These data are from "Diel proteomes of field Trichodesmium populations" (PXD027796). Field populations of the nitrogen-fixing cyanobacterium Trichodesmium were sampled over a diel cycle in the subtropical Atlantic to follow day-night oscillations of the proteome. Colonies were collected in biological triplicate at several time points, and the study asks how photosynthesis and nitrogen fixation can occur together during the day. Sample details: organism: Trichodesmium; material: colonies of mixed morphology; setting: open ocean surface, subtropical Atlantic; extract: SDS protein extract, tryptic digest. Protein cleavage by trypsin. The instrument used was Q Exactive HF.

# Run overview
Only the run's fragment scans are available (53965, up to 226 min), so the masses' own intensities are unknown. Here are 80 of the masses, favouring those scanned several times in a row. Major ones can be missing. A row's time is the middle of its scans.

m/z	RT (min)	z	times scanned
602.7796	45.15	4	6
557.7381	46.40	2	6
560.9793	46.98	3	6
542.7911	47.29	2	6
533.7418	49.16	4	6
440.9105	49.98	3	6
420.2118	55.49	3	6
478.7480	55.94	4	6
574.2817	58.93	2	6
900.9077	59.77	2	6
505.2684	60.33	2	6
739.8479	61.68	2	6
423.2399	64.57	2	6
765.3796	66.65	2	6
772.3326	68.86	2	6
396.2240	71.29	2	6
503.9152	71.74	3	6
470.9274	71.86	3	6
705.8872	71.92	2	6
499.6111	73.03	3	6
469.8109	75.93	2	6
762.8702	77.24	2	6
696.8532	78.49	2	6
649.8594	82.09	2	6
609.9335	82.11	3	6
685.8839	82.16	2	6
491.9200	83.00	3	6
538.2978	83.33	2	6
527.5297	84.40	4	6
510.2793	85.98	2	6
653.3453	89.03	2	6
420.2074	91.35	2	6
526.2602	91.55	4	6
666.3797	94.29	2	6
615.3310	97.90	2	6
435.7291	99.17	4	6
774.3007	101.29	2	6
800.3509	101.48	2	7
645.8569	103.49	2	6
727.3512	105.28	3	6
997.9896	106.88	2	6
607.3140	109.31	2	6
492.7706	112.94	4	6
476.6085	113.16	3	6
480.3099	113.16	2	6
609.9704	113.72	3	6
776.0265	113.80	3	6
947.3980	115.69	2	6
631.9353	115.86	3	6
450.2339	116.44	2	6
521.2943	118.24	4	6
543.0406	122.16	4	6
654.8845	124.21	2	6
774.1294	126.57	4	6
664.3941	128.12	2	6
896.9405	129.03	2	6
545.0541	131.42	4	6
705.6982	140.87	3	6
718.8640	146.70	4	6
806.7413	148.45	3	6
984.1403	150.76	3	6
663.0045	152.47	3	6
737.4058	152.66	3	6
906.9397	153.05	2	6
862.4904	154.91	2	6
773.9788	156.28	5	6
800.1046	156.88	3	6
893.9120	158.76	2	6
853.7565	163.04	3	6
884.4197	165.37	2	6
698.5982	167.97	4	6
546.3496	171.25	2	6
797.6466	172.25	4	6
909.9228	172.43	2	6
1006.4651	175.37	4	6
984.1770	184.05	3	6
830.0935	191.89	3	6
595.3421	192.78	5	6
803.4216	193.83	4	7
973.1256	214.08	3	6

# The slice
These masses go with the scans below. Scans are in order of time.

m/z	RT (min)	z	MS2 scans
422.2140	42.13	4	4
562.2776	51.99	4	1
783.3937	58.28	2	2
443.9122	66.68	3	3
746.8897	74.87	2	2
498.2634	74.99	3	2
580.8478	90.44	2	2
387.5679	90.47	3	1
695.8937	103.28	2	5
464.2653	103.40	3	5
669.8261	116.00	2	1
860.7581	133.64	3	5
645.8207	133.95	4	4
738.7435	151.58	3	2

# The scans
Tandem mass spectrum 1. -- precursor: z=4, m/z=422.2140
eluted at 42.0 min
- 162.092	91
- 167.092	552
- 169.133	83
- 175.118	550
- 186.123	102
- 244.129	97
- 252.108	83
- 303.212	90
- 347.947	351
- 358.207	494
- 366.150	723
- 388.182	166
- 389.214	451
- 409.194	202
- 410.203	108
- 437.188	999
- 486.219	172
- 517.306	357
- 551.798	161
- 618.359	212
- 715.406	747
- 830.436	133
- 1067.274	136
Interpreted peaks:
ion	m/z
y1 +R	175.118
y3 +VD	389.214
y4 +K	517.306
y5 +T	618.359
y6 +P	715.406
y6^2+	358.207
y7 +D	830.436
y10^2+ +SGK	551.798
b2 +(+57.02)-HG	252.108
b4 +GG	366.150
b5 +A	437.188
b10^2+	486.219
a1	167.092
a5	409.194
internal GK	186.123
internal KD	244.129
internal SGKD	388.182
Best candidate: (+57.02)-HGGGAFSGKDPTKVDR
Match confidence: low, 50%
Runners-up: H(+57.02)GGGAFSGKDPTKVDR [very low, 25%]
The doubt is over which residue is modified.

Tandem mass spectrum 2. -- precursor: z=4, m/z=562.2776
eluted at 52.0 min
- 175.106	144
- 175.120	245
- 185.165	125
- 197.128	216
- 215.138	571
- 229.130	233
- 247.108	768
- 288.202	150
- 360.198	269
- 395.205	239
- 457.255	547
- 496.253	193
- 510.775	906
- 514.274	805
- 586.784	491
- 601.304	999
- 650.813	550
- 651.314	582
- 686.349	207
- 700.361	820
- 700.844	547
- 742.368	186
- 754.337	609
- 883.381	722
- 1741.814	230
Interpreted peaks:
ion	m/z
y1 +R	175.120
y4 +GAG	360.198
y5 +P	457.255
y5^2+	229.130
y6 +G	514.274
y7 +S	601.304
y8 +V	700.361
b10^2+	586.784
b11^2+ +Q	650.813
b11^2+ M+1	651.314
Best candidate: RANDQGM(+15.99)RQVQVM(+15.99)VSGPGAGR
Match confidence: fairly high, 90%

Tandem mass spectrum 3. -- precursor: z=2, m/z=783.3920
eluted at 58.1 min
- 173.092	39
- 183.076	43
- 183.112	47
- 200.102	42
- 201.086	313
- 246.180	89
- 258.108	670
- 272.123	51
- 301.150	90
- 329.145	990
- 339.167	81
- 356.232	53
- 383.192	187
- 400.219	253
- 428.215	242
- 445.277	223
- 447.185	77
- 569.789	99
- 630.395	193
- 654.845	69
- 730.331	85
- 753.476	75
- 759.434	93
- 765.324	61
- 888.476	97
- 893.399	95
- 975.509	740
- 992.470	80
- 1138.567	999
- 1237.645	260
Interpreted peaks:
ion	m/z
y2 +VK	246.180
y4 +AQ	445.277
y6 +GK	630.395
y7 +E	759.434
y8 +E	888.476
y9 +S	975.509
y10 +Y	1138.567
y10^2+	569.789
y11 +V	1237.645
y12^2+ +A	654.845
b3 +GAE	258.108
b4 +A	329.145
b5 +V	428.215
a4	301.150
a5	400.219
internal AE-CO	173.092
internal AE-H2O	183.076
internal AQ	200.102
internal AE	201.086
internal AEA	272.123
Best candidate: GAEAVYSEEGKAQVK
Match confidence: high, 99%

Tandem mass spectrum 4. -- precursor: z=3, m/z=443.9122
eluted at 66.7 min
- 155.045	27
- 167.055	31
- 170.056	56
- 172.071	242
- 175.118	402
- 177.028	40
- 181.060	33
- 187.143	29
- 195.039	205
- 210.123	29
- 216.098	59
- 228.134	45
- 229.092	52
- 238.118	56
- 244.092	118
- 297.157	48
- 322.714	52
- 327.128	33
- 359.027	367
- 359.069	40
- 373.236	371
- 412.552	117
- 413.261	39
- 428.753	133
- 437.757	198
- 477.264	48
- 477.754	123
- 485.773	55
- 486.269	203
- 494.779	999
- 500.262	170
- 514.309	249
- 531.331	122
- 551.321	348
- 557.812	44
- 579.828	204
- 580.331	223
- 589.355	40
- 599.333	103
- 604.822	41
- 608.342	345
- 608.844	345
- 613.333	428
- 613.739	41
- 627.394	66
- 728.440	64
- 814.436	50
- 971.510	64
Interpreted peaks:
ion	m/z
y1 +R	175.118
y4 +TVR	531.331
y5^2+ +I	322.714
y6^2+ +T	373.236
y7^2+ +E	437.757
y8^2+ +N	494.779
y9^2+ +I	551.321
y10^2+ +G	579.828
y11^2+ +G	608.342
b2 +NG	172.071
b3 +G	229.092
y3-NH3	413.261
y4-NH3	514.309
y5-NH3	627.394
y6-NH3	728.440
y7-H2O^2+	428.753
y8-H2O^2+	485.773
y8-NH3^2+	486.269
y11-H2O^2+	599.333
b2-NH3	155.045
internal NE-CO	216.098
internal IN	228.134
internal NE	244.092
y10^2+ M+1	580.331
y11^2+ M+1	608.844
Best candidate: NGGINETITVRR
Match confidence: high, 99%

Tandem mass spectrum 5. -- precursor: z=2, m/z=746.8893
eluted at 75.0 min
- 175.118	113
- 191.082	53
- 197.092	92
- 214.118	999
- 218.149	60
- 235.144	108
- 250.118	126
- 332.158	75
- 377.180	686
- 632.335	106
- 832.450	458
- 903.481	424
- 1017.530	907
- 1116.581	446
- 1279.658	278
Interpreted peaks:
ion	m/z
y1 +R	175.118
y5	632.335
y7 +SI	832.450
y8 +A	903.481
y9 +N	1017.530
y11 +YV	1279.658
b2 +VN	214.118
b3 +Y	377.180
b2-NH3	197.092
Best candidate: VNYVNASIEAKER
Match confidence: high, 99%

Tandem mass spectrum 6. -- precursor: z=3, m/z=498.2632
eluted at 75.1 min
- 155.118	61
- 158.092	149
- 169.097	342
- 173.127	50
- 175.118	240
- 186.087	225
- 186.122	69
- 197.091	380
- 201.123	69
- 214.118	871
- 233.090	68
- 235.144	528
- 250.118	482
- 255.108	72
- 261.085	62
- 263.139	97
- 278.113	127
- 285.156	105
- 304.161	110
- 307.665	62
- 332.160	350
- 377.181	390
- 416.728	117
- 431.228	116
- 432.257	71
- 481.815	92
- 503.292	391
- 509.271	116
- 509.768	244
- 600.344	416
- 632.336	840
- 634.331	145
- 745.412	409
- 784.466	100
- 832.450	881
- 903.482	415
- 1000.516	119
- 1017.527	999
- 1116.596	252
Same neutral mass as scan 5, in a different charge state and at about the same time. Shared peaks include that scan's b2, b3, y1, y5, y7, y8 and y9.
Interpreted peaks:
ion	m/z
y1 +R	175.118
y2 +E	304.161
y3 +K	432.257
y4 +A	503.292
y5 +E	632.336
y6 +I	745.412
y7 +S	832.450
y7^2+	416.728
y8 +A	903.482
y9 +N	1017.527
y9^2+	509.271
y10 +V	1116.596
b2 +VN	214.118
b3 +Y	377.181
y1-NH3	158.092
y5-H2O^2+	307.665
b2-NH3	197.091
a2	186.122
internal SI-CO	173.127
internal NA	186.087
internal SI	201.123
internal YV-CO	235.144
internal NY-CO	250.118
internal YV	263.139
internal NY	278.113
internal VNA	285.156
Best candidate: VNYVNASIEAKER
Match confidence: high, 99%

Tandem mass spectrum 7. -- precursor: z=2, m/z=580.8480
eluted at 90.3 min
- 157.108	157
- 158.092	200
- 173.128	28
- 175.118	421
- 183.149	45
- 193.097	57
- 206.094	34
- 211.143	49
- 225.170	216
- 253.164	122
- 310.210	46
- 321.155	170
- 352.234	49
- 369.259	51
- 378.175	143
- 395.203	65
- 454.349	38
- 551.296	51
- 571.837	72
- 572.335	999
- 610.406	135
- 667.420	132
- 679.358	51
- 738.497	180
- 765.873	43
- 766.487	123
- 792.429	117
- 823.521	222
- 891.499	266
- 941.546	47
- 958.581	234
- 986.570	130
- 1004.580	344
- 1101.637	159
Interpreted peaks:
ion	m/z
y1 +R	175.118
y3 +GY	395.203
y5 +GV	551.296
y6 +Q	679.358
y7 +I	792.429
y8 +V	891.499
y9 +L	1004.580
b3 +RLV	369.259
b5 +IQ	610.406
b6 +G	667.420
b7 +V	766.487
b8 +G	823.521
b9 +Y	986.570
y1-H2O	157.108
y1-NH3	158.092
y2-NH3	321.155
y3-NH3	378.175
b2-NH3	253.164
b3-NH3	352.234
a7	738.497
a9	958.581
prec-H2O^2+	571.837
prec-NH3^2+	572.335
Best candidate: RLVIQGVGYR
Match confidence: high, 99%

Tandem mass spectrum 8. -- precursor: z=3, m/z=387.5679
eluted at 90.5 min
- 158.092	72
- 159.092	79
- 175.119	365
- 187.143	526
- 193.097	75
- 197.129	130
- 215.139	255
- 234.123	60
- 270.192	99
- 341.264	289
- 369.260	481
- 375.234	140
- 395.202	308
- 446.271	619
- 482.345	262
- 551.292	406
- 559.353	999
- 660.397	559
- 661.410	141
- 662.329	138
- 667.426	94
The same neutral mass as scan 7, at another charge and at about the same time. Recurring here: scan 7's b3, b6, y1, y3 and y5.
Interpreted peaks:
ion	m/z
y1 +R	175.119
y3 +GY	395.202
y5 +GV	551.292
b2 +RL	270.192
b3 +V	369.260
b4 +I	482.345
b6 +QG	667.426
y1-NH3	158.092
y6-NH3	662.329
b7-NH3^2+	375.234
a3	341.264
Best candidate: RLVIQGVGYR
Match confidence: high, 99%

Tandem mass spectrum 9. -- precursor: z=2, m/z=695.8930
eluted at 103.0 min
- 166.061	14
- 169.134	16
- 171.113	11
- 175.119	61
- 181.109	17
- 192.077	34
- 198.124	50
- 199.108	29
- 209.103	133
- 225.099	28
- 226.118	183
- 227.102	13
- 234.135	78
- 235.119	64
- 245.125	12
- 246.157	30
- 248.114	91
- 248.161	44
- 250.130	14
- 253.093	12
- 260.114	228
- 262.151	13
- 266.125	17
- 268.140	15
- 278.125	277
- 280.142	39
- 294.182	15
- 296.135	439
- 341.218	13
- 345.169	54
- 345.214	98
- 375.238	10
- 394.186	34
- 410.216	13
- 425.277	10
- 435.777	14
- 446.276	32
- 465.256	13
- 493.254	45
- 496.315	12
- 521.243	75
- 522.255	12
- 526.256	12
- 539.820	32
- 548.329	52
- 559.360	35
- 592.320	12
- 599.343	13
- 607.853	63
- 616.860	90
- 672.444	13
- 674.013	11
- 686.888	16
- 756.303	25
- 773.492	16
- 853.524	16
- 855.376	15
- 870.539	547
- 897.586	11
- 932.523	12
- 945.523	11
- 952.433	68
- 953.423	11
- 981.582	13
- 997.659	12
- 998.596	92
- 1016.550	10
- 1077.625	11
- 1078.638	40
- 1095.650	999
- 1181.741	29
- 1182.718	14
Interpreted peaks:
ion	m/z
y1 +R	175.119
y2 +S	262.151
y3 +L	375.238
y4 +A	446.276
y5 +L	559.360
y6 +L	672.444
y7 +T	773.492
y8 +P	870.539
y8^2+	435.777
y9 +Q	998.596
y10 +P	1095.650
y10^2+	548.329
y11^2+ +H	616.860
b3 +ASH	296.135
b5 +PQ	521.243
b9	945.523
b10 +A	1016.550
y2-NH3	245.125
y8-NH3	853.524
y9-NH3	981.582
y10-H2O	1077.625
y10-NH3	1078.638
y10-NH3^2+	539.820
y11-H2O^2+	607.853
b3-H2O	278.125
a3	268.140
a5	493.254
prec-H2O^2+	686.888
internal PT-CO	171.113
internal PQ-CO	198.124
internal PT	199.108
internal SH	225.099
internal PQ	226.118
internal HP	235.119
internal PTLL	425.277
internal PTLLA	496.315
Best candidate: ASHPQPTLLALSR
Match confidence: high, 99%

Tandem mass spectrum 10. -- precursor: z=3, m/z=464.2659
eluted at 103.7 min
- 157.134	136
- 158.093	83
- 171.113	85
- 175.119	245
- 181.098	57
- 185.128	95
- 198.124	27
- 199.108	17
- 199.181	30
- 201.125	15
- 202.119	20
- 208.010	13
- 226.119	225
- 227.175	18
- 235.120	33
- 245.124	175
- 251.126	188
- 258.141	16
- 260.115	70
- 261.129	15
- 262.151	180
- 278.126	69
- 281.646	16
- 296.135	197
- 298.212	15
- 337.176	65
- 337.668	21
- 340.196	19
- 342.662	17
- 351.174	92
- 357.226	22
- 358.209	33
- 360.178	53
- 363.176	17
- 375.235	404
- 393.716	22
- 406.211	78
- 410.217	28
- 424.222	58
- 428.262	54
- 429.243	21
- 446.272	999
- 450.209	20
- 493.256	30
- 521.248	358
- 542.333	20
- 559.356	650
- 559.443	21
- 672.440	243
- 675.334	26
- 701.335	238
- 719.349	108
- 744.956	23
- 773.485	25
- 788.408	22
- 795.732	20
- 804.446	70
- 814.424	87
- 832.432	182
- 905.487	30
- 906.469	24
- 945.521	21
Same neutral mass as scan 9, in a different charge state. The peaks in common include that scan's b9, y1, y2, y3, y4, y5, y6 and y7.
Interpreted peaks:
ion	m/z
y1 +R	175.119
y2 +S	262.151
y3 +L	375.235
y4 +A	446.272
y5 +L	559.356
y6 +L	672.440
y7 +T	773.485
b3 +ASH	296.135
b5 +PQ	521.248
b5^2+	261.129
b7 +PT	719.349
b7^2+	360.178
b8 +L	832.432
b9 +L	945.521
y1-NH3	158.093
y2-NH3	245.124
y3-H2O	357.226
y3-NH3	358.209
y4-H2O	428.262
y4-NH3	429.243
y5-NH3	542.333
b3-H2O	278.126
b7-H2O	701.335
b7-H2O^2+	351.174
b8-H2O	814.424
internal LA-CO	157.134
internal PT-CO	171.113
internal PT-H2O	181.098
internal LA	185.128
internal PQ-CO	198.124
internal PT	199.108
internal LL-CO	199.181
internal LS	201.125
internal PQ	226.119
internal LL	227.175
internal HP	235.120
internal LLA	298.212
internal HPQ	363.176
internal PQPT	424.222
internal SHPQ	450.209
Best candidate: ASHPQPTLLALSR
Match confidence: high, 99%

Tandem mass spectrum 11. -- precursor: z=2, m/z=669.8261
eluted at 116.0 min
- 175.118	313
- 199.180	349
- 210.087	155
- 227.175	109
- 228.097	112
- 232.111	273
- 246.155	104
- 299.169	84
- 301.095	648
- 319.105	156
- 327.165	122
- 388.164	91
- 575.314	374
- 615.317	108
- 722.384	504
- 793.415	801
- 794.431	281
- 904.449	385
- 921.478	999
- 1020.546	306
Interpreted peaks:
ion	m/z
y1 +R	175.118
y2 +A	246.155
y5 +SEI	575.314
y6 +F	722.384
y7 +A	793.415
y8 +Q	921.478
y9 +V	1020.546
b3 +ASC(+57.02)	319.105
y8-NH3	904.449
b3-H2O	301.095
internal VQA	299.169
internal C(+57.02)VQ	388.164
Best candidate: ASC(+57.02)VQAFSEIAR
Match confidence: high, 99%

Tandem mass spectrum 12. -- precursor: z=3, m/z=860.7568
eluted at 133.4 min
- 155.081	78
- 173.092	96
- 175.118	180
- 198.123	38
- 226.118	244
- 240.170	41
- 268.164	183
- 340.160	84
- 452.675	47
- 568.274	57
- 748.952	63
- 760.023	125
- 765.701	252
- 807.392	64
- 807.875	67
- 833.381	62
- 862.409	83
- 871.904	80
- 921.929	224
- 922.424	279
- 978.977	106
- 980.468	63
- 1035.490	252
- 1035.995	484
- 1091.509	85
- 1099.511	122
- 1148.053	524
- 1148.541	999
Interpreted peaks:
ion	m/z
y1 +R	175.118
y4 +TYE	568.274
y7 +GAH	833.381
y8 +F	980.468
y13^2+	807.392
y15^2+ +TQ	921.929
y17^2+ +NL	1035.490
y18^2+ +Q	1099.511
y19^2+ +P	1148.053
y19^3+	765.701
b2 +AT	173.092
y14-H2O^2+	862.409
b2-H2O	155.081
b3-H2O	268.164
internal PQN	340.160
y15^2+ M+1	922.424
y17^2+ M+1	1035.995
Best candidate: ATLPQNLTQAQRDYFGAHTYER
Match confidence: fairly high, 90%

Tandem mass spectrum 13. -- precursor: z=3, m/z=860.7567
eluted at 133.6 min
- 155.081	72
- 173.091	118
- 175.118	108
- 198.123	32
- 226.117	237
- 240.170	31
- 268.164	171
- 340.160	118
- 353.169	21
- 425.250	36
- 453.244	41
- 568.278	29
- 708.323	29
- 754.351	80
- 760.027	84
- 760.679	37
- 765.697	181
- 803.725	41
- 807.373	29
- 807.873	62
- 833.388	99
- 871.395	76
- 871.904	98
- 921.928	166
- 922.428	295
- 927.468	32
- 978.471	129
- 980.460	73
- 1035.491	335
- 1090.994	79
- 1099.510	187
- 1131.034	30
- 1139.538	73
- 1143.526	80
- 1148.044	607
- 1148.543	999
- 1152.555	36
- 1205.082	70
Same precursor as scan 12 and at about the same time. Recurring here: scan 12's y7, y8, y13^2+, y15^2+, y17^2+, y18^2+, y19^2+ and y19^3+.
Interpreted peaks:
ion	m/z
y1 +R	175.118
y5^2+	353.169
y7 +GA	833.388
y8 +F	980.460
y9 +Y	1143.526
y13^2+	807.373
y14^2+ +Q	871.395
y15^2+ +T	921.928
y16^2+ +L	978.471
y17^2+ +N	1035.491
y18^2+ +Q	1099.510
y19^2+ +P	1148.044
y19^3+	765.697
b2 +AT	173.091
y19-NH3^2+	1139.538
b2-H2O	155.081
b3-H2O	268.164
internal PQ-CO	198.123
internal PQ	226.117
internal PQN	340.160
internal LPQN	453.244
y14^2+ M+1	871.904
y15^2+ M+1	922.428
y19^2+ M+1	1148.543
Best candidate: ATLPQNLTQAQRDYFGAHTYER
Match confidence: high, 99%

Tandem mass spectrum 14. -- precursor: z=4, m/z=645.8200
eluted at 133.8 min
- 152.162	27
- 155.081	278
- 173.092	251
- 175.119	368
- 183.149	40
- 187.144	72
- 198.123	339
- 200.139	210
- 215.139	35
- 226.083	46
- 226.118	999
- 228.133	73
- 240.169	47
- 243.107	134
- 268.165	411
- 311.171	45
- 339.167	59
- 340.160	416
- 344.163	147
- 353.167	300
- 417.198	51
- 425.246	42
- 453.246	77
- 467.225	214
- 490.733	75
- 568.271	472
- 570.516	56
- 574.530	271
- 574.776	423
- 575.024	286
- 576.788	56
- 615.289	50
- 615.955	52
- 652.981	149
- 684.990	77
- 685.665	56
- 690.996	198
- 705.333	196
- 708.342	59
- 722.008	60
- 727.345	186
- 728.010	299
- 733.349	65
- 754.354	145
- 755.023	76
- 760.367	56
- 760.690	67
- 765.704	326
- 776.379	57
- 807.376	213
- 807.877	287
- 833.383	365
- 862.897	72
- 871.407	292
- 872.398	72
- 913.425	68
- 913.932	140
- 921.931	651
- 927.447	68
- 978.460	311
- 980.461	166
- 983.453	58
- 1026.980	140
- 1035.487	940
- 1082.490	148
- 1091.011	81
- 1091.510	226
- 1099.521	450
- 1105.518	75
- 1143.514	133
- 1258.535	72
Same neutral mass as scan 12, in a different charge state and at about the same time. The peaks in common include scan 12's y4, y7, y8, y13^2+, y15^2+, y17^2+, y18^2+ and y19^3+.
Interpreted peaks:
ion	m/z
y1 +R	175.119
y3 +YE	467.225
y4 +T	568.271
y5 +H	705.333
y5^2+	353.167
y6 +A	776.379
y7 +G	833.383
y7^2+	417.198
y8 +F	980.461
y8^2+	490.733
y9 +Y	1143.514
y10 +D	1258.535
y13^2+ +AQR	807.376
y14^2+ +Q	871.407
y15^2+ +T	921.931
y16^2+ +L	978.460
y17^2+ +N	1035.487
y18^2+ +Q	1099.521
y18^3+	733.349
y19^3+ +P	765.704
y19^4+	574.530
b2 +AT	173.092
y5-H2O^2+	344.163
y14-NH3^2+	862.897
y15-NH3^2+	913.425
y17-NH3^2+	1026.980
y18-NH3^2+	1091.011
b2-H2O	155.081
b3-H2O	268.165
internal TL-CO	187.144
internal PQ-CO	198.123
internal NL-CO	200.139
internal TL	215.139
internal PQ	226.118
internal NL	228.133
internal QN	243.107
internal PQN	340.160
internal LPQN	453.246
y19^4+ M+1	574.776
y19^4+ M+2	575.024
y13^2+ M+1	807.877
y15-NH3^2+ M+1	913.932
Best candidate: ATLPQNLTQAQRDYFGAHTYER
Match confidence: high, 99%

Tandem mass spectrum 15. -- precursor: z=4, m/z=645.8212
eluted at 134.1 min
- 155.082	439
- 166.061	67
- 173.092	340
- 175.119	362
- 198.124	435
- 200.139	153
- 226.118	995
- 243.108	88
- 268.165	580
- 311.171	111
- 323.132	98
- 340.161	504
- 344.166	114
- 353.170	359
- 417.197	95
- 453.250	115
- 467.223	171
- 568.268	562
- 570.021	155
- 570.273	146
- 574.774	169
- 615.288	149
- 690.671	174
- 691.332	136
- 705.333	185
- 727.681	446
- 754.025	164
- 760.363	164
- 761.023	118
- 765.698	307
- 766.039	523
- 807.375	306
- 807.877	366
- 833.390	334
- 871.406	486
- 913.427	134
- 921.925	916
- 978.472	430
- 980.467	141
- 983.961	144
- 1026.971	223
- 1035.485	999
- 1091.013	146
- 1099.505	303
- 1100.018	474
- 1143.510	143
The same precursor as scan 14 and at about the same time. The peaks in common include that scan's y9, y13^2+, y14^2+, y15^2+, y16^2+, y17^2+, y18^2+ and y19^3+.
Interpreted peaks:
ion	m/z
y1 +R	175.119
y3 +YE	467.223
y4 +T	568.268
y5 +H	705.333
y5^2+	353.170
y7 +GA	833.390
y7^2+	417.197
y8 +F	980.467
y9 +Y	1143.510
y13^2+	807.375
y14^2+ +Q	871.406
y15^2+ +T	921.925
y16^2+ +L	978.472
y17^2+ +N	1035.485
y17^3+	690.671
y18^2+ +Q	1099.505
y19^3+ +P	765.698
b2 +AT	173.092
y5-H2O^2+	344.166
y15-NH3^2+	913.427
y17-NH3^2+	1026.971
y18-NH3^2+	1091.013
b2-H2O	155.082
b3-H2O	268.165
internal PQ-CO	198.124
internal PQ	226.118
internal QN	243.108
internal PQN	340.161
y19^3+ M+1	766.039
y13^2+ M+1	807.877
Best candidate: ATLPQNLTQAQRDYFGAHTYER
Match confidence: high, 99%

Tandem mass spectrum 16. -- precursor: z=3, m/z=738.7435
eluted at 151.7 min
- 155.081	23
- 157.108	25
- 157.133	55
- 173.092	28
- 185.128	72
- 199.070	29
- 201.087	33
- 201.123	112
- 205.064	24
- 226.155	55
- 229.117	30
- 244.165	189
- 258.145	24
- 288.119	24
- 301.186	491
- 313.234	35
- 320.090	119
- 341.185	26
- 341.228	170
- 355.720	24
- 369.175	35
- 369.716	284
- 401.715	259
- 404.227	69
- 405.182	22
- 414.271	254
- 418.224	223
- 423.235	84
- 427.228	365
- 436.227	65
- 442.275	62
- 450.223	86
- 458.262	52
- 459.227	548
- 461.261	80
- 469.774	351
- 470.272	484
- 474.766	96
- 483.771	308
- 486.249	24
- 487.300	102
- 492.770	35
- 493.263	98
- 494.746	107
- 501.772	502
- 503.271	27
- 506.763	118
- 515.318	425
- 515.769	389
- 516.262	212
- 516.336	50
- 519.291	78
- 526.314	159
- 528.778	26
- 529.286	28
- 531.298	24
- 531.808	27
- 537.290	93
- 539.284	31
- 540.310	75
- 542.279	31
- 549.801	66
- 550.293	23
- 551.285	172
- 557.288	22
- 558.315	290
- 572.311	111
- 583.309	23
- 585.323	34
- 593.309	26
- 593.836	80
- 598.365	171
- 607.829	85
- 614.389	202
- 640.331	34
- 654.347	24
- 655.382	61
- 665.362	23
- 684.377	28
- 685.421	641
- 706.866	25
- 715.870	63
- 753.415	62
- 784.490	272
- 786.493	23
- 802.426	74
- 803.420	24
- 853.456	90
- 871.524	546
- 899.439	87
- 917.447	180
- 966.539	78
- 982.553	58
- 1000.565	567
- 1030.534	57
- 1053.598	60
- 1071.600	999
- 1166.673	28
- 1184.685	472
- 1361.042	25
Interpreted peaks:
ion	m/z
y2 +PK	244.165
y3 +G	301.186
y4 +L	414.271
y5 +T	515.318
y6 +V	614.389
y7 +A	685.421
y8 +V	784.490
y9 +S	871.524
y10 +E	1000.565
y11 +A	1071.600
y12 +L	1184.685
b3 +RAL	341.228
b4 +E	470.272
b5 +K	598.365
b6 +G	655.382
b7 +M(+15.99)	802.426
b7^2+	401.715
b8 +D	917.447
b8^2+	459.227
b9 +I	1030.534
b9^2+	515.769
b10^2+ +L	572.311
b11^2+ +A	607.829
b13^2+ +ES	715.870
y2-H2O	226.155
y10-H2O	982.553
y11-H2O	1053.598
y12-H2O	1166.673
b8-CH4SO	853.456
b8-H2O	899.439
b8-H2O^2+	450.223
b9-CH4SO	966.539
b9-H2O^2+	506.763
b13-H2O^2+	706.866
a3	313.234
a4	442.275
internal GP	155.081
internal AL-CO	157.133
internal AE-CO	173.092
internal AL	185.128
internal AE	201.087
internal VT	201.123
internal GM(+15.99)	205.064
internal DI	229.117
internal EK	258.145
internal AES	288.119
internal GM(+15.99)D	320.090
Best candidate: RALEKGM(+15.99)DILAESVAVTLGPK
Match confidence: high, 99%

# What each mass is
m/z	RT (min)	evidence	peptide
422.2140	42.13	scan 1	(+57.02)-HGGGAFSGKDPTKVDR (only a guess)
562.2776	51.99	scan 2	RANDQGM(+15.99)RQVQVM(+15.99)VSGPGAGR
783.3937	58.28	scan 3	GAEAVYSEEGKAQVK
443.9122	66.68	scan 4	NGGINETITVRR
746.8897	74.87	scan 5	VNYVNASIEAKER
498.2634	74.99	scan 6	VNYVNASIEAKER
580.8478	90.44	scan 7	RLVIQGVGYR
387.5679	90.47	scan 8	RLVIQGVGYR
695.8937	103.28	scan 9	ASHPQPTLLALSR
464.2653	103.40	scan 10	ASHPQPTLLALSR
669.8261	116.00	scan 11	ASC(+57.02)VQAFSEIAR
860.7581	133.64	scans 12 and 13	ATLPQNLTQAQRDYFGAHTYER
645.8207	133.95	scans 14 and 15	ATLPQNLTQAQRDYFGAHTYER
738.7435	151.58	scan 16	RALEKGM(+15.99)DILAESVAVTLGPK